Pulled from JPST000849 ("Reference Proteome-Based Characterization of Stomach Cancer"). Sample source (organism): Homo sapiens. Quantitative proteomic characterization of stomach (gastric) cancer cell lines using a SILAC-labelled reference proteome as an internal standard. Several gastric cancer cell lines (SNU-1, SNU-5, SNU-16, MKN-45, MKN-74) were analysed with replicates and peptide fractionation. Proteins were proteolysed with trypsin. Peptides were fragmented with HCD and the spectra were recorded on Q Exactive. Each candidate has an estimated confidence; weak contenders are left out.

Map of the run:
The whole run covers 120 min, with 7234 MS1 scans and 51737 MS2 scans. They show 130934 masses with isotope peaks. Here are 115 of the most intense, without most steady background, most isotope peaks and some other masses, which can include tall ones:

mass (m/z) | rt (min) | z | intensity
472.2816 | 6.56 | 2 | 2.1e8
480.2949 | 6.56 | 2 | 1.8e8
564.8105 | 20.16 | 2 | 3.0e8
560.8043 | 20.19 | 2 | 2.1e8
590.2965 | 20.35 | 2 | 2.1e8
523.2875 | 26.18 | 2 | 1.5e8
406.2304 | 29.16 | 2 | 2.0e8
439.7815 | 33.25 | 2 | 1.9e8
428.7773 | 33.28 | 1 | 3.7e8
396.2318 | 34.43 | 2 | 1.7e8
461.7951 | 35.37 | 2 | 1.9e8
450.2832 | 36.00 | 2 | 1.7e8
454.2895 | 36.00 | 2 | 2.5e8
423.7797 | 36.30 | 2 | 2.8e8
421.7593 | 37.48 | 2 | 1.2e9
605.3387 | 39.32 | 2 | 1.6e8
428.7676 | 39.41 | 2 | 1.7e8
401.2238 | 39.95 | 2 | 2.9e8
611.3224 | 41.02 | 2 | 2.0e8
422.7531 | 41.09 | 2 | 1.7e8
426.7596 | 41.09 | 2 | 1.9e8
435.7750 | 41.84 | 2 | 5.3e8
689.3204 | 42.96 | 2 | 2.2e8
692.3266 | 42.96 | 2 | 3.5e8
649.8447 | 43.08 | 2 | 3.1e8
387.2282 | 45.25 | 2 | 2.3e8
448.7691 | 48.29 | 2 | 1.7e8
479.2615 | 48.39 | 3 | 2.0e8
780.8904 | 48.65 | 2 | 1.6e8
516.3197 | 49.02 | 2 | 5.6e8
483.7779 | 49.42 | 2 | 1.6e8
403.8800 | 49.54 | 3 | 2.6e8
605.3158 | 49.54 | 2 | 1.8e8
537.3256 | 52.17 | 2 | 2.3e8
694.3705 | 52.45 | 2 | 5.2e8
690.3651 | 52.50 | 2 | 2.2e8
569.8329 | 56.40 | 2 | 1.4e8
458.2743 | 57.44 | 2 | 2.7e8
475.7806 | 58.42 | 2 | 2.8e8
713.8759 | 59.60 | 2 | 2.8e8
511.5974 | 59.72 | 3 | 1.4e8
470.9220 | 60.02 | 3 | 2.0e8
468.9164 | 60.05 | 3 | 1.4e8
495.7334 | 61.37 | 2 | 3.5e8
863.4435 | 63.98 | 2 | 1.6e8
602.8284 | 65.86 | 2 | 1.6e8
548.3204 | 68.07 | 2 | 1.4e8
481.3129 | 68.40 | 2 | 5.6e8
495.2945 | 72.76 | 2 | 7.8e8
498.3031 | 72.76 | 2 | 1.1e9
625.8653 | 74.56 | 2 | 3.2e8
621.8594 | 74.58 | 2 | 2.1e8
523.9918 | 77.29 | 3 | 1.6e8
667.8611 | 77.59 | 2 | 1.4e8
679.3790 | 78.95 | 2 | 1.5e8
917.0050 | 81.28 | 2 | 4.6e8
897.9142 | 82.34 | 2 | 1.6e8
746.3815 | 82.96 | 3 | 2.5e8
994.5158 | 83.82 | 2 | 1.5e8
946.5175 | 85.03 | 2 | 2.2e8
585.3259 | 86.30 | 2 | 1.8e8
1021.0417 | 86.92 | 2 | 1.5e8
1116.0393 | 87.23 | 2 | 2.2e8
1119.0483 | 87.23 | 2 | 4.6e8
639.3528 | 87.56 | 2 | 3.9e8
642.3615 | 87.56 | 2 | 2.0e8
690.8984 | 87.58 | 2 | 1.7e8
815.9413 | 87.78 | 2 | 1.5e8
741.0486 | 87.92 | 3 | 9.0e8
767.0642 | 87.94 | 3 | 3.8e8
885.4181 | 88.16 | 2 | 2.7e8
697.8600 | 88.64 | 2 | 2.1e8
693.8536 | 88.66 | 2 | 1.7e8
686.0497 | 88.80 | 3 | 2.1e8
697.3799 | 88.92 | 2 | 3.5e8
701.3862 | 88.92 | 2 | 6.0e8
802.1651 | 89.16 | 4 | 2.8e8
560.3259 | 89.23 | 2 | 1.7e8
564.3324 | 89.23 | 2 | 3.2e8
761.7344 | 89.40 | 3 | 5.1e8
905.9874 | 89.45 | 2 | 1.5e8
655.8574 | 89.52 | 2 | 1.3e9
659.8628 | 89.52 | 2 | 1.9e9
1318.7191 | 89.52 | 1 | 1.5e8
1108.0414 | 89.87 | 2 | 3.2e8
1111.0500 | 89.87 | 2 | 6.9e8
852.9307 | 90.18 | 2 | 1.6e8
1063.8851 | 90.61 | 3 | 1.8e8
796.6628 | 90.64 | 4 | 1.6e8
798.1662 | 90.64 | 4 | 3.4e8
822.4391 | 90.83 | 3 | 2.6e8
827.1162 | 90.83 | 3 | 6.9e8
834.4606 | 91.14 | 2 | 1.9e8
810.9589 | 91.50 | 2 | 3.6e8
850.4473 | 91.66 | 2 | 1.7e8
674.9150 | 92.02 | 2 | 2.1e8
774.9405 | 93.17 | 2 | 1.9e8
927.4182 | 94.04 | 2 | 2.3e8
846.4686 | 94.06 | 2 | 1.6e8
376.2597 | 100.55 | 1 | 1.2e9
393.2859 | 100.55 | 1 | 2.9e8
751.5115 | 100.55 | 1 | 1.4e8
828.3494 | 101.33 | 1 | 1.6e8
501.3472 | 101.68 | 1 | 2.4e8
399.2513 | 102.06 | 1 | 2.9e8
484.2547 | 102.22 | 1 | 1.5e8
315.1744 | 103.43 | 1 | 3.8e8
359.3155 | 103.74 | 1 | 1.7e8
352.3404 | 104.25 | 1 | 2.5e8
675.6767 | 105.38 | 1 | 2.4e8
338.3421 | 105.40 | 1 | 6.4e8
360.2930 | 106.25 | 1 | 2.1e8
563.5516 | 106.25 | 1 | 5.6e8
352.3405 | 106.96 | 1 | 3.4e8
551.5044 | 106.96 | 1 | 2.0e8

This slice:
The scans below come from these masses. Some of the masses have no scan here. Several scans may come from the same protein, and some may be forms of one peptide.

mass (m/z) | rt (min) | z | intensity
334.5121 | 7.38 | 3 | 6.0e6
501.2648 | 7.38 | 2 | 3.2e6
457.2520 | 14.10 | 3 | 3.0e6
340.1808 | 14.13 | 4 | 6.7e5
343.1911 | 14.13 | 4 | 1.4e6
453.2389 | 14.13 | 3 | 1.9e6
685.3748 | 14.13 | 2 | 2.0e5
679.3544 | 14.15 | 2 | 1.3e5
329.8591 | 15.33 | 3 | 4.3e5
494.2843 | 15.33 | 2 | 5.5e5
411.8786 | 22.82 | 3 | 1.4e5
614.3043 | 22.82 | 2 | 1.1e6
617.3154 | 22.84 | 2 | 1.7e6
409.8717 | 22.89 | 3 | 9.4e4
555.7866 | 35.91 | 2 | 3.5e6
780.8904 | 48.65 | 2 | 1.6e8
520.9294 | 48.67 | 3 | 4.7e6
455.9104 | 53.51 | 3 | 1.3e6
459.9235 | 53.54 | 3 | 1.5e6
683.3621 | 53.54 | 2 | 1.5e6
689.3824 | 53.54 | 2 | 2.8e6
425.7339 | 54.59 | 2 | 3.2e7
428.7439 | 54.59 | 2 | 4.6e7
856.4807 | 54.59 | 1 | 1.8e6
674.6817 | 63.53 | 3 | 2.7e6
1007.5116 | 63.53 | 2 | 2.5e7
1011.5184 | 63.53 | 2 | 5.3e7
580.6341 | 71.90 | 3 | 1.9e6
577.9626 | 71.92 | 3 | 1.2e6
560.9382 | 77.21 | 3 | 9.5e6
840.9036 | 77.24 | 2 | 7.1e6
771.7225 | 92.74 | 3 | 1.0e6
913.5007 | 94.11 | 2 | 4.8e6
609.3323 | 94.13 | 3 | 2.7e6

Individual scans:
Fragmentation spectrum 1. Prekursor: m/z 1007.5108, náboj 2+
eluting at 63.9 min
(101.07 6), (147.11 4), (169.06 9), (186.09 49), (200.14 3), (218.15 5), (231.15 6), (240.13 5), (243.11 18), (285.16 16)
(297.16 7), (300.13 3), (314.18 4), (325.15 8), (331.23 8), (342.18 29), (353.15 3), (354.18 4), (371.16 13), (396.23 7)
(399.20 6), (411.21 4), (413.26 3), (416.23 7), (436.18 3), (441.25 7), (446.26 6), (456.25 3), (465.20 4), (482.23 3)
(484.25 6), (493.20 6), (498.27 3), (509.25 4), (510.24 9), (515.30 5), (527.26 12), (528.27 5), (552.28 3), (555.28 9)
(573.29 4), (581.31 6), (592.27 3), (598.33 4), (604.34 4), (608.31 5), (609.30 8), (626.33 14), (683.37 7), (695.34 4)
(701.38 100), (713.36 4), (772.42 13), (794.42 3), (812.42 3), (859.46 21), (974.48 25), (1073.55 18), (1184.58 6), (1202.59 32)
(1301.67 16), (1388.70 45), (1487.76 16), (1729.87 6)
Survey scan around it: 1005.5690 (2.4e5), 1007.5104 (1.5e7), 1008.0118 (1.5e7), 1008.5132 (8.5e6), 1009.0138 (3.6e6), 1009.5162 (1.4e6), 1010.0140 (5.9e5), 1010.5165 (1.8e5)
Assignments: 101.07 [immonium Q]; 147.11 [y1]; 169.06 [b2-NH3]; 186.09 [b2]; 200.14 [y2-H2O]; 218.15 [y2]; 243.11 [int GGQ]; 285.16 [b3]; 314.18 [a4]; 325.15 [b4-NH3]; 331.23 [y3]; 342.18 [b4]; 371.16 [int DSAP]; 399.20 [b5]; 446.26 [y4]; 509.25 [b6-H2O]; 510.24 [b6-NH3]; 527.26 [b6]; 528.27 [y11-H2O 2+]; 555.28 [int PGTDLA]; 598.33 [a7]; 604.34 [y6]; 608.31 [b7-H2O]; 609.30 [b7-NH3]; 626.33 [b7]; 683.37 [y7-H2O]; 695.34 [b8-H2O]; 701.38 [y7]; 713.36 [b8]; 772.42 [y8]; 794.42 [b9-H2O]; 812.42 [b9]; 859.46 [y9]; 974.48 [y10]; 1073.55 [y11]; 1184.58 [y12-H2O]; 1202.59 [y12]; 1301.67 [y13]; 1388.70 [y14]; 1487.76 [y15]; 1729.87 [y18]
Leading candidate: GQVGGQVSVEVDSAPGTDLAK, almost certain
From: Keratin, type I cytoskeletal 19 (KRT19, P08727) (or a close relative)

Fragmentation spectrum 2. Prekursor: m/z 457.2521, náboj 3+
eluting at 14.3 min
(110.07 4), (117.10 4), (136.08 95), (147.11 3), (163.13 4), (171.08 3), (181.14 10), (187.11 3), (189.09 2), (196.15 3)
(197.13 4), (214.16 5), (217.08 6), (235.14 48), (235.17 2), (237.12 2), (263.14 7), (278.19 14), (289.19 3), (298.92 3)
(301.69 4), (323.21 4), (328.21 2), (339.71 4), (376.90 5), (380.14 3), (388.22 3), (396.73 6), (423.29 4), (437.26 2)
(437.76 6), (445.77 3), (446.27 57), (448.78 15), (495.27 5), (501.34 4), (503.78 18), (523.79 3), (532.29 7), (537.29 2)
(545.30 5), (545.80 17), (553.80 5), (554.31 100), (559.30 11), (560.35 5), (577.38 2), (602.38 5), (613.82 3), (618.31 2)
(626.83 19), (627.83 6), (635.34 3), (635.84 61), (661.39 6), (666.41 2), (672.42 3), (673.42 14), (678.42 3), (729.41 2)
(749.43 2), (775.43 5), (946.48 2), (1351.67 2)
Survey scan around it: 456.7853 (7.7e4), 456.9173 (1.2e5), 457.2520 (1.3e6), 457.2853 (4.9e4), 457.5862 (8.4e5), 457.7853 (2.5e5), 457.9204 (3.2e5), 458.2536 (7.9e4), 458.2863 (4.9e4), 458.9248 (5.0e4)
Assignments: 110.07 [immonium H]; 136.08 [immonium Y]; 163.13 [y1-H2O]; 181.14 [y1]; 189.09 [int TD-CO]; 217.08 [int TD]; 235.14 [a2]; 263.14 [b2]; 278.19 [y2]; 289.19 [y4 2+]; 339.71 [y5 2+]; 380.14 [int YTD]; 388.22 [y6-NH3 2+]; 396.73 [y6 2+]; 423.29 [y3-NH3]; 437.26 [y7-H2O 2+]; 437.76 [y7-NH3 2+]; 446.27 [y7 2+]; 495.27 [y8-NH3 2+]; 503.78 [y8 2+]; 545.30 [y9-H2O 2+]; 545.80 [y9-NH3 2+]; 554.31 [y9 2+]; 560.35 [y4-NH3]; 577.38 [y4]; 626.83 [y10-H2O 2+]; 635.84 [y10 2+]; 661.39 [y5-NH3]; 678.42 [y5]; 775.43 [y6-NH3]
Leading candidate: VYTDVNTHR[+6.0201]PR[+6.0201], almost certain
From: Casein kinase II subunit alpha (CSNK2A1, P68400) (or a close relative)

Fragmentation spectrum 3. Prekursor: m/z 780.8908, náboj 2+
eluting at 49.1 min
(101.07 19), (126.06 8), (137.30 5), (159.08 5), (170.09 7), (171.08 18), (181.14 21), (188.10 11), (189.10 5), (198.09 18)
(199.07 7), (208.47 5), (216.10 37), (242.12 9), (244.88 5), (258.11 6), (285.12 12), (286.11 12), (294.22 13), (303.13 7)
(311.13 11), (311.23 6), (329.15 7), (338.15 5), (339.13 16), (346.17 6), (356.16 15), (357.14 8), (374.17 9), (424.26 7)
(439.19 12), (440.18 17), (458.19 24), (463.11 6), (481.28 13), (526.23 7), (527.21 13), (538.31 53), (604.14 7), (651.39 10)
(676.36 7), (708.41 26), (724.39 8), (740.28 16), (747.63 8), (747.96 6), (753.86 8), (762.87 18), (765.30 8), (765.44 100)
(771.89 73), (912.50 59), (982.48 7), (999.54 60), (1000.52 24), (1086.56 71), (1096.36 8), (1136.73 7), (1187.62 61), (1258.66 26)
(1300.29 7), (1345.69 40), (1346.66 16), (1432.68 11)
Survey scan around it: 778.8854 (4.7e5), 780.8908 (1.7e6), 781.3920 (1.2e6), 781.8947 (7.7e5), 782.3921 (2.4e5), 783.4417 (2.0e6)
Assignments: 101.07 [a1]; 159.08 [int SA]; 181.14 [y1]; 188.10 [a2]; 198.09 [b2-H2O]; 199.07 [b2-NH3]; 216.10 [b2]; 285.12 [b3-H2O]; 286.11 [b3-NH3]; 303.13 [b3]; 346.17 [a4]; 356.16 [b4-H2O]; 357.14 [b4-NH3]; 374.17 [b4]; 458.19 [b5-NH3]; 481.28 [y5]; 538.31 [y6]; 651.39 [y7]; 708.41 [y8]; 765.44 [y9]; 771.89 [p-H2O 2+]; 912.50 [y10]; 999.54 [y11]; 1086.56 [y12]; 1187.62 [y13]; 1258.66 [y14]; 1345.69 [y15]
Leading candidate: QSSATSSFGGLGGGSVR[+6.0201], almost certain
From: Keratin, type I cytoskeletal 19 (KRT19, P08727) (or a close relative)

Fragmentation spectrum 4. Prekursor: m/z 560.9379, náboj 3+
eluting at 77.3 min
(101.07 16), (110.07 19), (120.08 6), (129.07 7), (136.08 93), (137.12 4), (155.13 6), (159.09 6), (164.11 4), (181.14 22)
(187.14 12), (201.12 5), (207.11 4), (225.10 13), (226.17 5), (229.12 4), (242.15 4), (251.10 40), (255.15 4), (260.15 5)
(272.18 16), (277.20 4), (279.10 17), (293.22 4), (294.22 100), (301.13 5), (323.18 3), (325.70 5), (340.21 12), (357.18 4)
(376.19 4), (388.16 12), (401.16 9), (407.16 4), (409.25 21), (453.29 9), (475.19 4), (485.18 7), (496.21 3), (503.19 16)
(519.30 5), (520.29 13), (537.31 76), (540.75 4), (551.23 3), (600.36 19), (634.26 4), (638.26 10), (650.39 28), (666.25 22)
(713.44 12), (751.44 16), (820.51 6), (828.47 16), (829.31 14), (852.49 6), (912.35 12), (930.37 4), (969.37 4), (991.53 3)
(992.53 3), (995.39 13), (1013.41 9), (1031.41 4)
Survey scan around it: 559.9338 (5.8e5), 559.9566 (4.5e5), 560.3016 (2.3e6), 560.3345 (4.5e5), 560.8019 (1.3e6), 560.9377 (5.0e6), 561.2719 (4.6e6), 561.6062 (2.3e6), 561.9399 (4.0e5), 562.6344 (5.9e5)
Assignments: 101.07 [immonium Q]; 110.07 [immonium H]; 136.08 [immonium Y]; 164.11 [y1-NH3]; 181.14 [y1]; 201.12 [int DL-CO]; 225.10 [int SH]; 229.12 [int DL]; 242.15 [int IQ]; 251.10 [a2]; 260.15 [y4-H2O 2+]; 277.20 [y2-NH3]; 279.10 [b2]; 294.22 [y2]; 301.13 [int HY]; 325.70 [y5 2+]; 357.18 [int IQD]; 388.16 [int YSH]; 409.25 [y3]; 475.19 [a4]; 485.18 [b4-H2O]; 503.19 [b4]; 519.30 [y4-H2O]; 520.29 [y4-NH3]; 537.31 [y4]; 638.26 [a5]; 650.39 [y5]; 666.25 [b5]; 751.44 [y6]; 829.31 [b6]; 852.49 [y7]; 912.35 [b7-H2O]; 930.37 [b7]; 1013.41 [b8-H2O]; 1031.41 [b8]
Leading candidate: DYSHYYTTIQDLR[+6.0201], almost certain
From: Keratin, type I cytoskeletal 19 (KRT19, P08727) (or a close relative)

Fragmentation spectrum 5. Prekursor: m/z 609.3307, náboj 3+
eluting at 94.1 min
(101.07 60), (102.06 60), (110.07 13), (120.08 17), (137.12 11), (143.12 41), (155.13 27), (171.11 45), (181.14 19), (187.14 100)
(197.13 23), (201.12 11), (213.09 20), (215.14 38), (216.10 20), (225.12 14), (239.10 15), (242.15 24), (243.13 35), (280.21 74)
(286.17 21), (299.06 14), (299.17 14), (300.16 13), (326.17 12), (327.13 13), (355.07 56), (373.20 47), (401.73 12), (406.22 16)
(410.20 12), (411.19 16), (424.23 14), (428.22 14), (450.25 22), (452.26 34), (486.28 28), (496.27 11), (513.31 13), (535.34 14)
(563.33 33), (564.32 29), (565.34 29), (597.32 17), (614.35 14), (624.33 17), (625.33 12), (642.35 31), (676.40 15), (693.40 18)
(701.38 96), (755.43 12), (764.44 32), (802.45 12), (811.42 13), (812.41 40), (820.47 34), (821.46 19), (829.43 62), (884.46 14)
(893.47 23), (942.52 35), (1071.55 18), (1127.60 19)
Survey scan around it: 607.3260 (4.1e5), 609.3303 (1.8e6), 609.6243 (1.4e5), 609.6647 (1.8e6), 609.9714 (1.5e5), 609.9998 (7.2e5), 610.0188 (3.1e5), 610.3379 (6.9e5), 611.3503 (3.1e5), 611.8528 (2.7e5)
Assignments: 101.07 [immonium Q]; 102.06 [immonium E]; 137.12 [y1-H2O]; 143.12 [int GL-CO]; 155.13 [y1]; 171.11 [int GL]; 187.14 [a2]; 197.13 [b2-H2O]; 201.12 [int LS]; 215.14 [b2]; 216.10 [int QS]; 225.12 [int LE-H2O]; 242.15 [int LQ]; 243.13 [int LE]; 286.17 [y2]; 299.17 [int LQG]; 300.16 [int GLE]; 326.17 [b3-NH3]; 373.20 [y3]; 406.22 [y7-H2O 2+]; 428.22 [int QGLE]; 486.28 [y4]; 496.27 [b5-NH3]; 513.31 [b5]; 597.32 [y5-NH3]; 614.35 [y5]; 624.33 [b6-H2O]; 642.35 [b6]; 701.38 [y6]; 755.43 [b7]; 811.42 [y7-H2O]; 812.41 [y7-NH3]; 829.43 [y7]; 942.52 [y8]
Leading candidate: TLQGLEIELQSQLSMK[+8.0142], more likely than not; TIQGLEIELQSQLSMK[+8.0142], less likely
From: Keratin, type I cytoskeletal 19 (KRT19, P08727) (or a close relative)

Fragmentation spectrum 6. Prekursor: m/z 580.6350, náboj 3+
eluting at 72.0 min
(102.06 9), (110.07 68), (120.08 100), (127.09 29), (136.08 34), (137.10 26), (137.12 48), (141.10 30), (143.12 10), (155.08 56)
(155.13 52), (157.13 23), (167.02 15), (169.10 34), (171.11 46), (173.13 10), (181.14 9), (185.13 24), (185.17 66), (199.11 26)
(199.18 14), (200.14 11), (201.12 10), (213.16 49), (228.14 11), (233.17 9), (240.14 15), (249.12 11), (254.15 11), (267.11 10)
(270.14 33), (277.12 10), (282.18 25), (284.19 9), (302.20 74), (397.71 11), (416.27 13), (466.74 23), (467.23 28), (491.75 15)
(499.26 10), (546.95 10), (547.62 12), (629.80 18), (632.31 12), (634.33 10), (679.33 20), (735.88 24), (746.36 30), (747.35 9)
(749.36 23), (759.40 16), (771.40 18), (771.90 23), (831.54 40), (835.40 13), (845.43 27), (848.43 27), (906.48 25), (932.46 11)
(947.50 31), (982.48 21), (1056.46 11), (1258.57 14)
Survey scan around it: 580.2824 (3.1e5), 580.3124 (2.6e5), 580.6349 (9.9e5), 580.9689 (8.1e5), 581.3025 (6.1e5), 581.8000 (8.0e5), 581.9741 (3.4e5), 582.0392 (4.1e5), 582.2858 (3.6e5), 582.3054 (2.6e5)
Assignments: 102.06 [immonium E]; 110.07 [immonium H]; 120.08 [immonium F]; 137.12 [y1-H2O]; 155.13 [y1]; 171.11 [a2]; 199.11 [b2]; 270.14 [b3]; 282.18 [int PAL]; 284.19 [int ALV]; 302.20 [y2]; 491.75 [y8 2+]; 546.95 [y14 3+]; 629.80 [y10 2+]; 632.31 [y5]; 679.33 [y11 2+]; 735.88 [y12 2+]; 746.36 [y6]; 771.40 [y13 2+]; 771.90 [y13 2+ iso1]; 845.43 [y7]; 982.48 [y8]; 1258.57 [y10]
Leading candidate: TPALVFEHVNNTDFK[+8.0142], almost certain
From: Casein kinase II subunit alpha (CSNK2A1, P68400) (or a close relative)

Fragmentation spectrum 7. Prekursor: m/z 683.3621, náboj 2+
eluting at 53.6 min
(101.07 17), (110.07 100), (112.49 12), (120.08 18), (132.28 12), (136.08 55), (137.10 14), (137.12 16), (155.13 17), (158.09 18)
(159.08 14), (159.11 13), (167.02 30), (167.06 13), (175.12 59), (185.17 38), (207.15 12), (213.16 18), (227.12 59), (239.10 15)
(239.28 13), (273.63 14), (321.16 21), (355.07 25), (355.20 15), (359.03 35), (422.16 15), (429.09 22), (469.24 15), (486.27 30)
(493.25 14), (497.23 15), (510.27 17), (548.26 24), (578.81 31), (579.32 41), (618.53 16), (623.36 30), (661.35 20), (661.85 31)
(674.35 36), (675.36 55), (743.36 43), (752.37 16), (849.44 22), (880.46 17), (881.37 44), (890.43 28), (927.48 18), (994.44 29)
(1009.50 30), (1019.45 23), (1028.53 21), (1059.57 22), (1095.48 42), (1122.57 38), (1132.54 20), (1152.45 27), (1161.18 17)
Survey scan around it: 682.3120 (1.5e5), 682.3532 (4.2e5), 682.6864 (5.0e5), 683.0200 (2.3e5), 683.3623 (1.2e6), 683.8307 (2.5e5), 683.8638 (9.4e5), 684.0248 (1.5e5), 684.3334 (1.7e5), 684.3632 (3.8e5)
Assignments: 101.07 [immonium Q]; 136.08 [immonium Y]; 158.09 [y1-NH3]; 175.12 [y1]; 227.12 [b2-NH3]; 321.16 [y2-NH3]; 469.24 [b4-NH3]; 486.27 [b4]; 493.25 [y4-NH3]; 510.27 [y4]; 623.36 [y5]; 674.35 [p-H2O 2+]; 743.36 [b6]; 880.46 [y7]; 927.48 [b8]; 1009.50 [y8]; 1028.53 [b9]; 1122.57 [y9]
Leading candidate: SRLEQEIATYR, almost certain
From: Keratin, type I cytoskeletal 19 (KRT19, P08727) (or a close relative)

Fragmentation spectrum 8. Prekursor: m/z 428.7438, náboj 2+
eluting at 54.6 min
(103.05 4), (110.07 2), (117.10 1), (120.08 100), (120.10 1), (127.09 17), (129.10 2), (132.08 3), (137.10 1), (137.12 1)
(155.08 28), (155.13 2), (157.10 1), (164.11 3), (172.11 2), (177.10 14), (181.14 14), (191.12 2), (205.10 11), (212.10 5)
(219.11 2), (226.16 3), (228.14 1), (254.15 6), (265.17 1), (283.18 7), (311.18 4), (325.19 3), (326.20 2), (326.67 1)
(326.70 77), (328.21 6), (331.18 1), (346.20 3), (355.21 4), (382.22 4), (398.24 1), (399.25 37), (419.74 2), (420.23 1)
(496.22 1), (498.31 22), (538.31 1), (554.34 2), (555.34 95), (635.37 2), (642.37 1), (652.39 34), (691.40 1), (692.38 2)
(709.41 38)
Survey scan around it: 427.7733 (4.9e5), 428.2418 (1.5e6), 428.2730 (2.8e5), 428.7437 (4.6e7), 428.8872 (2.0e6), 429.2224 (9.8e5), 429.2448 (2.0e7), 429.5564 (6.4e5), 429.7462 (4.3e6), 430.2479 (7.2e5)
Assignments: 120.08 [immonium F]; 127.09 [int GP-CO]; 129.10 [int GV-CO]; 155.08 [int GP]; 157.10 [int GV]; 164.11 [y1-NH3]; 177.10 [a2]; 181.14 [y1]; 191.12 [int AF-CO]; 205.10 [b2]; 212.10 [int GPG]; 219.11 [int AF]; 228.14 [int GVA]; 254.15 [int PGV]; 311.18 [y2-NH3]; 325.19 [int PGVA]; 326.70 [y6 2+]; 328.21 [y2]; 355.21 [y7 2+]; 382.22 [y3-NH3]; 399.25 [y3]; 419.74 [p-H2O 2+]; 420.23 [p-NH3 2+]; 498.31 [y4]; 538.31 [y5-NH3]; 555.34 [y5]; 635.37 [y6-NH3]; 652.39 [y6]; 692.38 [y7-NH3]; 709.41 [y7]
Leading candidate: FGPGVAFR[+6.0201], almost certain
From: Keratin, type I cytoskeletal 19 (KRT19, P08727) (or a close relative)

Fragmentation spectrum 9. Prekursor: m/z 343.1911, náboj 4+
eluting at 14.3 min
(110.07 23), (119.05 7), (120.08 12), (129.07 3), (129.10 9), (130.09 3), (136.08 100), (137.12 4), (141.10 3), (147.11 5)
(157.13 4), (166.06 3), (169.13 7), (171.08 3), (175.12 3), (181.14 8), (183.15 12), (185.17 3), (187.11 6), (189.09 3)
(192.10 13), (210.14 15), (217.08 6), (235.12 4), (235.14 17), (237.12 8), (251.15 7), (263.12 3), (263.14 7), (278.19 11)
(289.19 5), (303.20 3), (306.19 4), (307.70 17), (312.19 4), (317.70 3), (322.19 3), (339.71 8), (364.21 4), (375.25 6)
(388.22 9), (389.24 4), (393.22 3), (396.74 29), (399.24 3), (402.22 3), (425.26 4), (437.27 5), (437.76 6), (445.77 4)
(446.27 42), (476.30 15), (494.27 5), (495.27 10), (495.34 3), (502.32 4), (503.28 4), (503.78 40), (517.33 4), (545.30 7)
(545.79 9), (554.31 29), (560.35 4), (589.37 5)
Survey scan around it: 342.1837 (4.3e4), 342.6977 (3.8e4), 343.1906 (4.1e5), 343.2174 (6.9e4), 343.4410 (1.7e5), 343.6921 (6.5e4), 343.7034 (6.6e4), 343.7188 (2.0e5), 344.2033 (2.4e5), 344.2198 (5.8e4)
Same neutral mass as scan 2, at another charge and at about the same time. Shared peaks include that scan's y1, y2, y4 2+, y5 2+, y6 2+, y7 2+, y8 2+ and y9 2+.
Assignments: 110.07 [immonium H]; 136.08 [immonium Y]; 181.14 [y1]; 189.09 [int TD-CO]; 217.08 [int TD]; 235.14 [a2]; 263.14 [b2]; 278.19 [y2]; 289.19 [y4 2+]; 339.71 [y5 2+]; 388.22 [y6-NH3 2+]; 396.74 [y6 2+]; 437.27 [y7-H2O 2+]; 437.76 [y7-NH3 2+]; 446.27 [y7 2+]; 495.27 [y8-NH3 2+]; 503.78 [y8 2+]; 545.30 [y9-H2O 2+]; 545.79 [y9-NH3 2+]; 554.31 [y9 2+]; 560.35 [y4-NH3]
Leading candidate: VYTDVNTHR[+6.0201]PR[+6.0201], almost certain
From: Casein kinase II subunit alpha (CSNK2A1, P68400) (or a close relative)

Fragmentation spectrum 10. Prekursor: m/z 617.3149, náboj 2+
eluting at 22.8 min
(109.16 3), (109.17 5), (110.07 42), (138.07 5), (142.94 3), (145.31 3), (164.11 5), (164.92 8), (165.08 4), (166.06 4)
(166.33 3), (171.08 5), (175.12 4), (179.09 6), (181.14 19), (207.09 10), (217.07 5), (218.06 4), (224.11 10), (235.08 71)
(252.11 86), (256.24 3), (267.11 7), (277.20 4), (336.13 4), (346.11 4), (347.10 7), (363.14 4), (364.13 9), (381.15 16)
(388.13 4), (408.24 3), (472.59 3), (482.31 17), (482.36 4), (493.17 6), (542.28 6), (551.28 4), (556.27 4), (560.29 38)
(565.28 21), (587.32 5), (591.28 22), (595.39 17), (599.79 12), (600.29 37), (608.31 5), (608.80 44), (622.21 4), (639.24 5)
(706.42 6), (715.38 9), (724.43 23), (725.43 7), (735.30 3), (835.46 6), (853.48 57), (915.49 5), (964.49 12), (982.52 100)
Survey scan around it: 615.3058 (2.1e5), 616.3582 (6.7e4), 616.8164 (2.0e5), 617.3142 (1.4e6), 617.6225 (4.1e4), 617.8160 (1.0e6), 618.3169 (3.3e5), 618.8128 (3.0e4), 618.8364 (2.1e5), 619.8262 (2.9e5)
Assignments: 110.07 [immonium H]; 164.11 [y1-NH3]; 181.14 [y1]; 224.11 [a2]; 235.08 [b2-NH3]; 252.11 [b2]; 267.11 [int HE]; 277.20 [y2-NH3]; 363.14 [b3-H2O]; 364.13 [b3-NH3]; 381.15 [b3]; 388.13 [int EEE]; 482.31 [y4]; 493.17 [b4-NH3]; 551.28 [y9-H2O 2+]; 560.29 [y9 2+]; 595.39 [y5]; 608.31 [p-H2O 2+]; 608.80 [p-NH3 2+]; 622.21 [b5-NH3]; 639.24 [b5]; 706.42 [y6-H2O]; 724.43 [y6]; 735.30 [b6-NH3]; 835.46 [y7-H2O]; 853.48 [y7]; 982.52 [y8]
Leading candidate: NHEEEISTLR[+6.0201], almost certain
From: Keratin, type I cytoskeletal 19 (KRT19, P08727) (or a close relative)

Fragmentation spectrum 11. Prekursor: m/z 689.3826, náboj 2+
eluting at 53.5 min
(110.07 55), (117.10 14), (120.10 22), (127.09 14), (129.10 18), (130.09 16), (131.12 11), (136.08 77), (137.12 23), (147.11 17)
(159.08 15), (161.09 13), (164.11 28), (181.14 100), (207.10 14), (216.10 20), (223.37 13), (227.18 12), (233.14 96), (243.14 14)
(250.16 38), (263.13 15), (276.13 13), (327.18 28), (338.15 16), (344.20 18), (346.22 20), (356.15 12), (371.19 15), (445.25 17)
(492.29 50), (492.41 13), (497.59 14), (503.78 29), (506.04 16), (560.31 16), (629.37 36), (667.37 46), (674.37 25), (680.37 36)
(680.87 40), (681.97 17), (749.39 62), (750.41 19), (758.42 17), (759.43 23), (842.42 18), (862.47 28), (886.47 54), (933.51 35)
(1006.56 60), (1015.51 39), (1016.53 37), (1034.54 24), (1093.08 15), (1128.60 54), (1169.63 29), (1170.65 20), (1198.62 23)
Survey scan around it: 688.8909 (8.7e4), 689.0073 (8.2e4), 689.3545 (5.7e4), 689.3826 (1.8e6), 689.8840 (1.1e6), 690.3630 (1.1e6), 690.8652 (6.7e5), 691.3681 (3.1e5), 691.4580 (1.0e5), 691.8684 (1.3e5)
Assignments: 136.08 [immonium Y]; 164.11 [y1-NH3]; 181.14 [y1]; 233.14 [b2-NH3]; 243.14 [int LE]; 250.16 [b2]; 327.18 [y2-NH3]; 344.20 [y2]; 346.22 [b3-NH3]; 371.19 [y6-NH3 2+]; 445.25 [y3]; 492.29 [b4]; 629.37 [y5]; 680.37 [p-H2O 2+]; 680.87 [p-NH3 2+]; 749.39 [b6]; 758.42 [y6]; 862.47 [b7]; 886.47 [y7]; 933.51 [b8]; 1006.56 [a9]; 1015.51 [y8]; 1016.53 [b9-H2O]; 1034.54 [b9]; 1128.60 [y9]
Leading candidate: SR[+6.0201]LEQEIATYR[+6.0201], almost certain
From: Keratin, type I cytoskeletal 19 (KRT19, P08727) (or a close relative)

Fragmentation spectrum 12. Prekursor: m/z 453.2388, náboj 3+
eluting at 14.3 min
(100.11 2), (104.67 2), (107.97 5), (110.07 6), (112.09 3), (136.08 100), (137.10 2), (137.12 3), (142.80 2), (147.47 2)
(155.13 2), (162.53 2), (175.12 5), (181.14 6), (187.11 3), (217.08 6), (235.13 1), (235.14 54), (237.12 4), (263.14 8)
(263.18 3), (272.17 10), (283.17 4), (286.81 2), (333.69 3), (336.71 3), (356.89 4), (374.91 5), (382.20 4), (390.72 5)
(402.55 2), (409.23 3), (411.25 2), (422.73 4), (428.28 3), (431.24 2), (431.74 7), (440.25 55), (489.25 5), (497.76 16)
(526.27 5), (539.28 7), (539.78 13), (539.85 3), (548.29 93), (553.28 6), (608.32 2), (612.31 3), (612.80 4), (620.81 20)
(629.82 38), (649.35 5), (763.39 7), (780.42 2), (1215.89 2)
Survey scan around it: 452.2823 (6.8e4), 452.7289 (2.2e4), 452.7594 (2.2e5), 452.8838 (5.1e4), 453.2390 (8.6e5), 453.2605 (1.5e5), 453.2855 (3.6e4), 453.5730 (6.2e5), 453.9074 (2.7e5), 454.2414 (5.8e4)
Against scan 2, the neutral mass is about 12.04 Da lighter. Recurring here: scan 2's b2. Moved by the same mass, divided by the ion's charge: that scan's y4 2+ to 283.17, y5 2+ to 333.69, y6 2+ to 390.72, y7 2+ to 440.25, y8 2+ to 497.76.
Assignments: 110.07 [immonium H]; 112.09 [immonium R-NH3]; 136.08 [immonium Y]; 175.12 [y1]; 217.08 [int TD]; 235.14 [a2]; 263.14 [b2]; 272.17 [y2]; 283.17 [y4 2+]; 333.69 [y5 2+]; 382.20 [y6-NH3 2+]; 390.72 [y6 2+]; 411.25 [y3-NH3]; 428.28 [y3]; 431.74 [y7-NH3 2+]; 440.25 [y7 2+]; 489.25 [y8-NH3 2+]; 497.76 [y8 2+]; 539.28 [y9-H2O 2+]; 539.78 [y9-NH3 2+]; 548.29 [y9 2+]; 620.81 [y10-H2O 2+]; 629.82 [y10 2+]; 649.35 [y5-NH3]; 763.39 [y6-NH3]
Leading candidate: VYTDVNTHRPR, almost certain
From: Casein kinase II subunit alpha (CSNK2A1, P68400) (or a close relative)

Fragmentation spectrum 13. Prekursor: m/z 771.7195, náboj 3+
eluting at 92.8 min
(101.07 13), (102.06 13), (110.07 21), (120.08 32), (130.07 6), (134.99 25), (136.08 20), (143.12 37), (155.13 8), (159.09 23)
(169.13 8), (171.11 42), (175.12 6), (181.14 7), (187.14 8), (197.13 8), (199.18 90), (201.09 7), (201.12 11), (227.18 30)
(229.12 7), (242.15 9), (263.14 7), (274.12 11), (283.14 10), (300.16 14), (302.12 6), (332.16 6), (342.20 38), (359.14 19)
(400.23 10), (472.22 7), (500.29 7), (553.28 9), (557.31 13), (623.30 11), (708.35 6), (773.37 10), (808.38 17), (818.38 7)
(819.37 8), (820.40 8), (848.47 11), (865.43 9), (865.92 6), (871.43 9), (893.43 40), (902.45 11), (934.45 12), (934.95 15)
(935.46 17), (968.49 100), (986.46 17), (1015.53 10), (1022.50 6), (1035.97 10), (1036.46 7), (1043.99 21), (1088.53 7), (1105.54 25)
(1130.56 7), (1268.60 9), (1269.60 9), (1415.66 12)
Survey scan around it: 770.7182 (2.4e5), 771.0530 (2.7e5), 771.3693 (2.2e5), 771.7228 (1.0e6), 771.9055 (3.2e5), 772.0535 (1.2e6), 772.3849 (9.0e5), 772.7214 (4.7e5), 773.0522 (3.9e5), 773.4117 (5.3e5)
Assignments: 101.07 [immonium Q]; 102.06 [immonium E]; 110.07 [immonium H]; 120.08 [immonium F]; 136.08 [immonium Y]; 143.12 [int GL-CO]; 159.09 [immonium W]; 171.11 [int GL]; 181.14 [y1]; 199.18 [a2]; 201.09 [int AE]; 201.12 [int ID-CO]; 227.18 [b2]; 229.12 [int ID]; 242.15 [int GLA]; 283.14 [int PGQ]; 342.20 [b3]; 359.14 [int DWG]; 472.22 [int IDWG]; 553.28 [y9 2+]; 557.31 [y4]; 708.35 [y11 2+]; 808.38 [y13 2+]; 871.43 [y7]; 893.43 [y15 2+]; 968.49 [y8]; 986.46 [y16 2+]; 1043.99 [y17 2+]; 1088.53 [y9-NH3]; 1105.54 [y9]; 1268.60 [y10]; 1269.60 [y10 iso1]; 1415.66 [y11]
Leading candidate: LIDWGLAEFYHPGQEYNVR[+6.0201], almost certain
From: Casein kinase II subunit alpha (CSNK2A1, P68400) (or a close relative)

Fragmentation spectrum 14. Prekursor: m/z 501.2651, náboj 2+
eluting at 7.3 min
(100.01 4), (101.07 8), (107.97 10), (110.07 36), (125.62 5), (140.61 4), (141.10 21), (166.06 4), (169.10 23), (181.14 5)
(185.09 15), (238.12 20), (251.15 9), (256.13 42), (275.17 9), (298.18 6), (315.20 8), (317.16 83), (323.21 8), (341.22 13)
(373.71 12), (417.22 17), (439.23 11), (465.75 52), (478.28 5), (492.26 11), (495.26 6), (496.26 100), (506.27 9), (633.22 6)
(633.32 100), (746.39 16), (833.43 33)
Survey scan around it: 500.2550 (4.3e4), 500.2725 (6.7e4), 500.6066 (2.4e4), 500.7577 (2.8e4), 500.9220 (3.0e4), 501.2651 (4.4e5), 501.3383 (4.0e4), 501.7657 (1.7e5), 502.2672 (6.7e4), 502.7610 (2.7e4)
Assignments: 110.07 [immonium H]; 141.10 [a2]; 169.10 [b2]; 181.14 [y1]; 185.09 [int PS]; 238.12 [b3-H2O]; 251.15 [int IH]; 256.13 [b3]; 298.18 [int PSI]; 317.16 [y7 2+]; 373.71 [y8 2+]; 417.22 [y9 2+]; 439.23 [y5]; 465.75 [y10 2+]; 478.28 [a5]; 492.26 [p-H2O 2+]; 496.26 [y6]; 506.27 [b5]; 633.32 [y7]; 746.39 [y8]; 833.43 [y9]
Leading candidate: APSIHGGSGGR[+6.0201], almost certain
From: Keratin, type I cytoskeletal 19 (KRT19, P08727) (or a close relative)

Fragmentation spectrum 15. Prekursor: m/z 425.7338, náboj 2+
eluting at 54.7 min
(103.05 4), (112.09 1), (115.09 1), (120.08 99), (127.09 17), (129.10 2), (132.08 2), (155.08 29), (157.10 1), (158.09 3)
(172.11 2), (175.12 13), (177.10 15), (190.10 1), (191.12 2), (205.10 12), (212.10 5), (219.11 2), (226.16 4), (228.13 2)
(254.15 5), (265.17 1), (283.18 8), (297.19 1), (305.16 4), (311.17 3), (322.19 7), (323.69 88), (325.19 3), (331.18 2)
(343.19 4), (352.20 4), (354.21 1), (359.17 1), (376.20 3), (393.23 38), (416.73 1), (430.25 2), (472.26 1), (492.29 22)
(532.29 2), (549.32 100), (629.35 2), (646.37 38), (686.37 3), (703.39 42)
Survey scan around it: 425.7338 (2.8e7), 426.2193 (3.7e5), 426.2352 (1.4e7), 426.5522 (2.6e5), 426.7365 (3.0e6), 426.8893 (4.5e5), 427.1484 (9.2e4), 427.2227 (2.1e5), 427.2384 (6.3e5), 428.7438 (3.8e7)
Relative to scan 8, the neutral mass is about 6.02 Da lighter. Shared peaks include that scan's b2. Shifted by that mass: scan 8's y1 to 175.12, y2 to 322.19, y3 to 393.23, y4 to 492.29, y5 to 549.32.
Assignments: 112.09 [immonium R-NH3]; 120.08 [immonium F]; 127.09 [int GP-CO]; 129.10 [int GV-CO]; 155.08 [int GP]; 157.10 [int GV]; 158.09 [y1-NH3]; 175.12 [y1]; 177.10 [a2]; 191.12 [int AF-CO]; 205.10 [b2]; 212.10 [int GPG]; 219.11 [int AF]; 228.13 [int GVA]; 254.15 [int PGV]; 305.16 [y2-NH3]; 311.17 [int GPGV]; 322.19 [y2]; 323.69 [y6 2+]; 325.19 [int PGVA]; 331.18 [a4]; 352.20 [y7 2+]; 359.17 [b4]; 376.20 [y3-NH3]; 393.23 [y3]; 416.73 [p-H2O 2+]; 472.26 [int PGVAF]; 492.29 [y4]; 532.29 [y5-NH3]; 549.32 [y5]; 629.35 [y6-NH3]; 646.37 [y6]; 686.37 [y7-NH3]; 703.39 [y7]
Leading candidate: FGPGVAFR, almost certain
From: Keratin, type I cytoskeletal 19 (KRT19, P08727) (or a close relative)

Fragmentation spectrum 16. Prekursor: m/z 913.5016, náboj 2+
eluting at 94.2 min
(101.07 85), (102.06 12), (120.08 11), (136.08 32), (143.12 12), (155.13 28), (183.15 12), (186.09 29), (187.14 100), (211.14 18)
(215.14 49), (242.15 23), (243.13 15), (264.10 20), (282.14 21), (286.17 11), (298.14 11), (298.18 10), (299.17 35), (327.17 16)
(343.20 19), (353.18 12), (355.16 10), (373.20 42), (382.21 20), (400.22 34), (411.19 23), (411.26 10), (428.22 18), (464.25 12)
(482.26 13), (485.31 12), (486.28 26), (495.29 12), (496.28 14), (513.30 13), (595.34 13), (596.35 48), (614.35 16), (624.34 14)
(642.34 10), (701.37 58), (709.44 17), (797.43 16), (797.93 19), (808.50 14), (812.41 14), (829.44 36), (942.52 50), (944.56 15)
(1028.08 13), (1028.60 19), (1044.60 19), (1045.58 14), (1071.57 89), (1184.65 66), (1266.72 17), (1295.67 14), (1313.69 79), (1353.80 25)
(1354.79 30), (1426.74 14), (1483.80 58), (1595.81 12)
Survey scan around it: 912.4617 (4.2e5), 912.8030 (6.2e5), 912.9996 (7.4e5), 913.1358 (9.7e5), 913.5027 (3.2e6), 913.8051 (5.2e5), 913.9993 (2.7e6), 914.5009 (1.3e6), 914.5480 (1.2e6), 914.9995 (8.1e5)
Assignments: 101.07 [immonium Q]; 102.06 [immonium E]; 155.13 [y1]; 186.09 [int QG]; 187.14 [a2]; 215.14 [b2]; 242.15 [int LQ]; 243.13 [int LE]; 286.17 [y2]; 299.17 [int LQG]; 343.20 [b3]; 373.20 [y3]; 382.21 [b4-H2O]; 400.22 [b4]; 428.22 [int QGLE]; 485.31 [a5]; 486.28 [y4]; 495.29 [b5-H2O]; 496.28 [b5-NH3]; 513.30 [b5]; 614.35 [y5]; 624.34 [b6-H2O]; 642.34 [b6]; 701.37 [y6]; 797.43 [y14-H2O 2+]; 797.93 [y14-H2O 2+ iso1]; 812.41 [y7-NH3]; 829.44 [y7]; 942.52 [y8]; 1071.57 [y9]; 1184.65 [y10]; 1313.69 [y11]; 1483.80 [y13]
Leading candidate: TLQGLEIELQSQLSMK[+8.0142], more likely than not; TIQGLEIELQSQLSMK[+8.0142], less likely
From: Keratin, type I cytoskeletal 19 (KRT19, P08727) (or a close relative)

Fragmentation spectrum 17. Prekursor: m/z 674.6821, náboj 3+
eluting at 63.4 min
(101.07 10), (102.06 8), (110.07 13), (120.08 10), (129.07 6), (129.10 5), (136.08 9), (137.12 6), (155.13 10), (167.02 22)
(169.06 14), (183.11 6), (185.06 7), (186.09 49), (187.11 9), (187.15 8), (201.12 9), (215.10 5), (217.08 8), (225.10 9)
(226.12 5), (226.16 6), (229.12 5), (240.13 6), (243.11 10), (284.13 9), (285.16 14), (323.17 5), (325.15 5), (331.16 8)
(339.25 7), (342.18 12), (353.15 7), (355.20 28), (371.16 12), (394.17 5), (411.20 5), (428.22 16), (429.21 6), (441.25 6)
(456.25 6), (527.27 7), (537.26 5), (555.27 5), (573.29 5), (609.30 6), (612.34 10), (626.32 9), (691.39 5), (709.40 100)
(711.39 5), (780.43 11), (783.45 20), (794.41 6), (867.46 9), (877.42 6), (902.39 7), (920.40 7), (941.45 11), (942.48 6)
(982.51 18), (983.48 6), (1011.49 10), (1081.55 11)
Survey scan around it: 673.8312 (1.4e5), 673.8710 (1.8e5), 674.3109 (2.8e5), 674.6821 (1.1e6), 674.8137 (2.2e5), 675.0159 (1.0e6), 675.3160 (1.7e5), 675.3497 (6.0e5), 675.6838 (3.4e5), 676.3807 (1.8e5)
Against scan 1, this peptide measures about 8.02 Da heavier. Shared peaks include that scan's b2, b3, b4, b6 and b7. Shifted by that mass: that scan's y1 to 155.13, y2 to 226.16, y3 to 339.25, y6 to 612.34, y7 to 709.40.
Assignments: 101.07 [immonium Q]; 102.06 [immonium E]; 137.12 [y1-H2O]; 155.13 [y1]; 169.06 [b2-NH3]; 186.09 [b2]; 187.11 [int VS]; 201.12 [int VE-CO]; 215.10 [int VD]; 217.08 [int TD]; 226.12 [int APG]; 226.16 [y2]; 229.12 [int VE]; 243.11 [int GGQ]; 285.16 [b3]; 325.15 [b4-NH3]; 339.25 [y3]; 342.18 [b4]; 355.20 [y7 2+]; 371.16 [int DSAP]; 527.27 [b6]; 609.30 [b7-NH3]; 612.34 [y6]; 626.32 [b7]; 691.39 [y7-H2O]; 709.40 [y7]; 780.43 [y8]; 794.41 [b9-H2O]; 867.46 [y9]; 941.45 [b10]; 982.51 [y10]; 1081.55 [y11]
Leading candidate: GQVGGQVSVEVDSAPGTDLAK[+8.0142], almost certain
From: Keratin, type I cytoskeletal 19 (KRT19, P08727) (or a close relative)

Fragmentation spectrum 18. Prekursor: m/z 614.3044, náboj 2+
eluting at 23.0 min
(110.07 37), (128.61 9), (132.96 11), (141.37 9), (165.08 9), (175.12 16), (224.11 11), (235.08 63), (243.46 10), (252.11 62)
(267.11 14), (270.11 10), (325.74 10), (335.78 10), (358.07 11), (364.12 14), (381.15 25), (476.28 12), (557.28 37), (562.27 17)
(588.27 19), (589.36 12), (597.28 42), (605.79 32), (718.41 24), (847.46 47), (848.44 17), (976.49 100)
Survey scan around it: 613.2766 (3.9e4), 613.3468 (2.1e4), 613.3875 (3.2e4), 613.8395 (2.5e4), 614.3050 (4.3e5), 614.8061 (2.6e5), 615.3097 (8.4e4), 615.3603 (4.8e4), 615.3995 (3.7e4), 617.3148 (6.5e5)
Compared with scan 10, the neutral mass is about 6.02 Da lighter. Shared peaks include that scan's b2 and b3. Moved by the same mass: that scan's y1 to 175.12, y4 to 476.28, y5 to 589.36, y6 to 718.41, y7 to 847.46.
Assignments: 110.07 [immonium H]; 175.12 [y1]; 224.11 [a2]; 235.08 [b2-NH3]; 252.11 [b2]; 267.11 [int HE]; 364.12 [b3-NH3]; 381.15 [b3]; 476.28 [y4]; 557.28 [y9 2+]; 589.36 [y5]; 605.79 [p-NH3 2+]; 718.41 [y6]; 847.46 [y7]; 976.49 [y8]
Leading candidate: NHEEEISTLR, almost certain
From: Keratin, type I cytoskeletal 19 (KRT19, P08727) (or a close relative)

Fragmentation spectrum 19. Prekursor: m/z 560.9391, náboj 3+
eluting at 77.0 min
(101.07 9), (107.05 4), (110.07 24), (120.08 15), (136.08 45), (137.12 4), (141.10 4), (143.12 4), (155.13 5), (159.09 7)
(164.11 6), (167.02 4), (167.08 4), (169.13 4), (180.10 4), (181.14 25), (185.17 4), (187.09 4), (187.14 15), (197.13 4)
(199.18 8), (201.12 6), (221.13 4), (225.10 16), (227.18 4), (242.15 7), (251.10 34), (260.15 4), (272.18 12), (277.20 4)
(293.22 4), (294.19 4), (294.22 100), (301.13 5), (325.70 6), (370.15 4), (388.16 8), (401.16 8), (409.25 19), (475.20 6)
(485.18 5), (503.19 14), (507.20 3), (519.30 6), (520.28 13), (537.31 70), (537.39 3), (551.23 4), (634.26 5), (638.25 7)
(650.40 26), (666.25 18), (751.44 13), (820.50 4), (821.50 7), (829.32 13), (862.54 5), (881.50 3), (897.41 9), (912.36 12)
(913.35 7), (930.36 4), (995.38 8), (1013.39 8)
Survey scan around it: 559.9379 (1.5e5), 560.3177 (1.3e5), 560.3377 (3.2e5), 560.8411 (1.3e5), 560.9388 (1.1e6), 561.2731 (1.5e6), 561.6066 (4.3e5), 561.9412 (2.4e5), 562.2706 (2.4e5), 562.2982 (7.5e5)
The same precursor as scan 4 and at about the same time. Recurring here: scan 4's b7, y1, y2, y3, y4, y5, y5 2+ and y6.
Assignments: 101.07 [immonium Q]; 110.07 [immonium H]; 136.08 [immonium Y]; 164.11 [y1-NH3]; 181.14 [y1]; 225.10 [int SH]; 242.15 [int IQ]; 251.10 [a2]; 260.15 [y4-H2O 2+]; 277.20 [y2-NH3]; 294.22 [y2]; 301.13 [int HY]; 325.70 [y5 2+]; 370.15 [int YSH-H2O]; 388.16 [int YSH]; 409.25 [y3]; 475.20 [a4]; 485.18 [b4-H2O]; 503.19 [b4]; 507.20 [b8-H2O 2+]; 519.30 [y4-H2O]; 520.28 [y4-NH3]; 537.31 [y4]; 551.23 [int YSHY]; 638.25 [a5]; 650.40 [y5]; 666.25 [b5]; 751.44 [y6]; 829.32 [b6]; 912.36 [b7-H2O]; 930.36 [b7]
Leading candidate: DYSHYYTTIQDLR[+6.0201], almost certain
From: Keratin, type I cytoskeletal 19 (KRT19, P08727) (or a close relative)

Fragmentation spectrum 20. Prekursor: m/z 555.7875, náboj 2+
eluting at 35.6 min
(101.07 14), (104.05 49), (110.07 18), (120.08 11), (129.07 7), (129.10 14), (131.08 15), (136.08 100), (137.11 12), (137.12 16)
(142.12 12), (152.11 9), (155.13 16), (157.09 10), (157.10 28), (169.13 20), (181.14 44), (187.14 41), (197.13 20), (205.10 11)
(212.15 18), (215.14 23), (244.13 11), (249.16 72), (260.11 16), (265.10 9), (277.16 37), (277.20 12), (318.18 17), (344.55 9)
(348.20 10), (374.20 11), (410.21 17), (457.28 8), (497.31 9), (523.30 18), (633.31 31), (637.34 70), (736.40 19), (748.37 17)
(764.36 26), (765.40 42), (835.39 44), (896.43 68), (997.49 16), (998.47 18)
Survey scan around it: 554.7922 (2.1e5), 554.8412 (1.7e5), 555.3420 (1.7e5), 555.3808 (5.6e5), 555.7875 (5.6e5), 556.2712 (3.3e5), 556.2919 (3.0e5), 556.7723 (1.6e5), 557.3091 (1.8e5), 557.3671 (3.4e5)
Assignments: 101.07 [immonium Q]; 104.05 [immonium M]; 181.14 [y1]; 187.14 [a2]; 197.13 [b2-H2O]; 215.14 [b2]; 374.20 [y6-H2O 2+]; 410.21 [y3]; 523.30 [y4]; 637.34 [y5]; 748.37 [y6-NH3]; 765.40 [y6]; 896.43 [y7]; 997.49 [y8]
Leading candidate: LTMQNLNDR[+6.0201], more likely than not; ITMQNLNDR[+6.0201], less likely
From: Keratin, type I cytoskeletal 19 (KRT19, P08727) (or a close relative)

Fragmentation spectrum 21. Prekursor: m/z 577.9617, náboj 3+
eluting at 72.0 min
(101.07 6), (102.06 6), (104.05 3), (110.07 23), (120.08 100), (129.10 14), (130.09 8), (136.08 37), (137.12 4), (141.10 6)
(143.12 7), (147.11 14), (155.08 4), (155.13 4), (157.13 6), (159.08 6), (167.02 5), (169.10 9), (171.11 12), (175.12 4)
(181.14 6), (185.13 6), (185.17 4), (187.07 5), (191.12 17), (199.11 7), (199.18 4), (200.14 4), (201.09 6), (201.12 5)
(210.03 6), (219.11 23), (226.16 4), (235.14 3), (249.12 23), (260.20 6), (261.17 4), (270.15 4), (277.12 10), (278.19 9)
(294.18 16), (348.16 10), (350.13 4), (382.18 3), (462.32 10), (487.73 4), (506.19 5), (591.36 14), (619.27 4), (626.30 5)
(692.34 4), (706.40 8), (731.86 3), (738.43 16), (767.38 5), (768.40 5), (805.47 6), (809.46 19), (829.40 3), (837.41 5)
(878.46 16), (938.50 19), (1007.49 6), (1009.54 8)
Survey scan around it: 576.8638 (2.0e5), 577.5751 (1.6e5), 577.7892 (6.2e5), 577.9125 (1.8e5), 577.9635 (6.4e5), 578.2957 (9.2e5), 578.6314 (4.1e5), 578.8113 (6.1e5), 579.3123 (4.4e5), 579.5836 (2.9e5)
Compared with scan 6, the neutral mass is about 8.02 Da lighter. The peaks in common include that scan's b2 and b3. Moved by the same mass, divided by the ion's charge: that scan's y1 to 147.11, y2 to 294.18, y7 to 837.41, y8 2+ to 487.73, y12 2+ to 731.86.
Assignments: 102.06 [immonium E]; 110.07 [immonium H]; 120.08 [immonium F]; 129.10 [y1-H2O]; 130.09 [y1-NH3]; 147.11 [y1]; 171.11 [a2]; 199.11 [b2]; 270.15 [b3]; 294.18 [y2]; 487.73 [y8 2+]; 731.86 [y12 2+]; 767.38 [y13 2+]; 837.41 [y7]
Leading candidate: TPALVFEHVNNTDFK, highly likely
From: Casein kinase II subunit alpha (CSNK2A1, P68400) (or a close relative)

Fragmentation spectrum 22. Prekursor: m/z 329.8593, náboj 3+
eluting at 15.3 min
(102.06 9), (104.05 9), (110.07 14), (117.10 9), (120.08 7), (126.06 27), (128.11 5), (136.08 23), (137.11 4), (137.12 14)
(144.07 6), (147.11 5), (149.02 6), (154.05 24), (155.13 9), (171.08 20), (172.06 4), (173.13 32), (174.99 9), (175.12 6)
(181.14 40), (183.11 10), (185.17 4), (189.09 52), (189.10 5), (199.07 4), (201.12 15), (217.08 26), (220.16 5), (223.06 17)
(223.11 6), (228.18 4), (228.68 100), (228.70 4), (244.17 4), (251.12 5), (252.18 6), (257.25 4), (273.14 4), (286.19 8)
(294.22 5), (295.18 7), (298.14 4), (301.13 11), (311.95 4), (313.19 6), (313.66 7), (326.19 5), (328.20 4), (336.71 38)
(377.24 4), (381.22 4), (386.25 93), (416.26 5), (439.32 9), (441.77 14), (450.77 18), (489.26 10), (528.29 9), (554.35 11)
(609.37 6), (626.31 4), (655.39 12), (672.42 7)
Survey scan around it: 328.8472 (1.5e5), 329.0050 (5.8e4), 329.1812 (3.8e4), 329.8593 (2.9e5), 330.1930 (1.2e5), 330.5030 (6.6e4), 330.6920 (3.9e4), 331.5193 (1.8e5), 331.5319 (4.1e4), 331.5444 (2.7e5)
Assignments: 102.06 [immonium E]; 173.13 [int VT-CO]; 181.14 [y1]; 183.11 [int VT-H2O]; 189.09 [a2]; 199.07 [b2-H2O]; 201.12 [int VT]; 217.08 [b2]; 220.16 [y3-NH3 2+]; 228.68 [y3 2+]; 286.19 [y4 2+]; 298.14 [b3-H2O]; 328.20 [y5-NH3 2+]; 336.71 [y5 2+]; 377.24 [y6-H2O 2+]; 386.25 [y6 2+]; 439.32 [y3-NH3]; 441.77 [y7-H2O 2+]; 450.77 [y7 2+]; 554.35 [y4-NH3]; 655.39 [y5-NH3]; 672.42 [y5]
Leading candidate: SEVTDLR[+6.0201]R[+6.0201], almost certain
From: Keratin, type I cytoskeletal 19 (KRT19, P08727) (or a close relative)

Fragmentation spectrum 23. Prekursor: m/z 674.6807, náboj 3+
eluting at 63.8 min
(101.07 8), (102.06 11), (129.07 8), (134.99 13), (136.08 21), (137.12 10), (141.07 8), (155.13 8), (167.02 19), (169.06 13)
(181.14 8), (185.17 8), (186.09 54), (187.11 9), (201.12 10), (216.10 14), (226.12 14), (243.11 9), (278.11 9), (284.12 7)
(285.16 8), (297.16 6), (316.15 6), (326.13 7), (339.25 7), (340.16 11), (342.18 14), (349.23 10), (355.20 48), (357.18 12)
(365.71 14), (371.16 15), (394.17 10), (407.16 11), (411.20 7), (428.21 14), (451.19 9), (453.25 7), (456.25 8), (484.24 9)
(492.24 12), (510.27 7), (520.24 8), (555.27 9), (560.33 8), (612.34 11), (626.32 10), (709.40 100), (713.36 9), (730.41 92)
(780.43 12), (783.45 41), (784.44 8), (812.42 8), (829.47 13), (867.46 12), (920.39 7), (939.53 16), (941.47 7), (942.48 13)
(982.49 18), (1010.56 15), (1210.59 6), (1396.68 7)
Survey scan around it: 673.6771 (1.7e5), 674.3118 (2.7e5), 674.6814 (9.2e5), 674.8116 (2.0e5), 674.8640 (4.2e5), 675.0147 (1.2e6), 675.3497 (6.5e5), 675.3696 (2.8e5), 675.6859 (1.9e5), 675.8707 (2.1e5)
The same precursor as scan 17 and at about the same time. The peaks in common include that scan's y1, y3, y6, y7, y7 2+, y8, y9 and y10.
Assignments: 101.07 [immonium Q]; 102.06 [immonium E]; 137.12 [y1-H2O]; 155.13 [y1]; 169.06 [b2-NH3]; 186.09 [b2]; 226.12 [int APG]; 243.11 [int GGQ]; 285.16 [b3]; 316.15 [int SVE]; 339.25 [y3]; 342.18 [b4]; 355.20 [y7 2+]; 371.16 [int DSAP]; 484.24 [int PGTDL]; 612.34 [y6]; 626.32 [b7]; 709.40 [y7]; 713.36 [b8]; 780.43 [y8]; 812.42 [b9]; 867.46 [y9]; 941.47 [b10]; 982.49 [y10]; 1210.59 [y12]; 1396.68 [y14]
Leading candidate: GQVGGQVSVEVDSAPGTDLAK[+8.0142], almost certain
From: Keratin, type I cytoskeletal 19 (KRT19, P08727) (or a close relative)

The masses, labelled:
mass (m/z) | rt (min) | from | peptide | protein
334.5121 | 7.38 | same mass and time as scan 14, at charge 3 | APSIHGGSGGR[+6.0201] | KRT19 (or a close relative)
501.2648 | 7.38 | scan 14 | APSIHGGSGGR[+6.0201] | KRT19 (or a close relative)
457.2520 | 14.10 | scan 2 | VYTDVNTHR[+6.0201]PR[+6.0201] | CSNK2A1 (or a close relative)
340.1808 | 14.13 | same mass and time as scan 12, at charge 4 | VYTDVNTHRPR | CSNK2A1 (or a close relative)
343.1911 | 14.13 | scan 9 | VYTDVNTHR[+6.0201]PR[+6.0201] | CSNK2A1 (or a close relative)
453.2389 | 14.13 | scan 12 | VYTDVNTHRPR | CSNK2A1 (or a close relative)
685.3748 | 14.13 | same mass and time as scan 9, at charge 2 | VYTDVNTHR[+6.0201]PR[+6.0201] | CSNK2A1 (or a close relative)
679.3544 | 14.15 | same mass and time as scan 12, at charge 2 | VYTDVNTHRPR | CSNK2A1 (or a close relative)
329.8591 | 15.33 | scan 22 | SEVTDLR[+6.0201]R[+6.0201] | KRT19 (or a close relative)
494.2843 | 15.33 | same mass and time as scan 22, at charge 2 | SEVTDLR[+6.0201]R[+6.0201] | KRT19 (or a close relative)
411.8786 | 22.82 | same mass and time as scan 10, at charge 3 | NHEEEISTLR[+6.0201] | KRT19 (or a close relative)
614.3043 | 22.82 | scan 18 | NHEEEISTLR | KRT19 (or a close relative)
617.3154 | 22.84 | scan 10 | NHEEEISTLR[+6.0201] | KRT19 (or a close relative)
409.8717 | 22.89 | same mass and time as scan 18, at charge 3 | NHEEEISTLR | KRT19 (or a close relative)
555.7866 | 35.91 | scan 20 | LTMQNLNDR[+6.0201] (I or L uncertain) | KRT19 (or a close relative)
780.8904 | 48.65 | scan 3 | QSSATSSFGGLGGGSVR[+6.0201] | KRT19 (or a close relative)
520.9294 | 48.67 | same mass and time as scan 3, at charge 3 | QSSATSSFGGLGGGSVR[+6.0201] | KRT19 (or a close relative)
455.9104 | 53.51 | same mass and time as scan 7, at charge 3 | SRLEQEIATYR | KRT19 (or a close relative)
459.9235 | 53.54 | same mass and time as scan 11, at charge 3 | SR[+6.0201]LEQEIATYR[+6.0201] | KRT19 (or a close relative)
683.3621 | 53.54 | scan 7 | SRLEQEIATYR | KRT19 (or a close relative)
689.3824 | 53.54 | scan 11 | SR[+6.0201]LEQEIATYR[+6.0201] | KRT19 (or a close relative)
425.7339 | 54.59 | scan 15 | FGPGVAFR | KRT19 (or a close relative)
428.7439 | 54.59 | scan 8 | FGPGVAFR[+6.0201] | KRT19 (or a close relative)
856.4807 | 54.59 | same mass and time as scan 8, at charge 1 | FGPGVAFR[+6.0201] | KRT19 (or a close relative)
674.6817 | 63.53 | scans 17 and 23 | GQVGGQVSVEVDSAPGTDLAK[+8.0142] | KRT19 (or a close relative)
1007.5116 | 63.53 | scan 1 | GQVGGQVSVEVDSAPGTDLAK | KRT19 (or a close relative)
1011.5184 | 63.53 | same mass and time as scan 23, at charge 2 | GQVGGQVSVEVDSAPGTDLAK[+8.0142] | KRT19 (or a close relative)
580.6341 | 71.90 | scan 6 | TPALVFEHVNNTDFK[+8.0142] | CSNK2A1 (or a close relative)
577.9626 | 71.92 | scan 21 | TPALVFEHVNNTDFK | CSNK2A1 (or a close relative)
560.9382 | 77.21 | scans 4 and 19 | DYSHYYTTIQDLR[+6.0201] | KRT19 (or a close relative)
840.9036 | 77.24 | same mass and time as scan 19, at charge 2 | DYSHYYTTIQDLR[+6.0201] | KRT19 (or a close relative)
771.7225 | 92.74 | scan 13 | LIDWGLAEFYHPGQEYNVR[+6.0201] | CSNK2A1 (or a close relative)
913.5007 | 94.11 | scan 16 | TLQGLEIELQSQLSMK[+8.0142] (I or L uncertain) | KRT19 (or a close relative)
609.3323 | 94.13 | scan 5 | TLQGLEIELQSQLSMK[+8.0142] (I or L uncertain) | KRT19 (or a close relative)

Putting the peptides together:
- Scans 1, 3, 4, 5, 7, 8, 10, 11, 14, 15, 16, 17, 18, 19, 20, 22 and 23: 10 peptides of Keratin, type I cytoskeletal 19 (KRT19, P08727). These scans cover residues 8-43, 82-90, 126-138, 217-247, 294-317 and 371-381 of its 400 residues. 3 of the peptides could also come from a close relative.
- Scans 2, 6, 9, 12, 13 and 21: 3 peptides of Casein kinase II subunit alpha (CSNK2A1, P68400). These scans cover residues 11-21, 108-122 and 173-191 of its 391 residues. Each could also come from a close relative.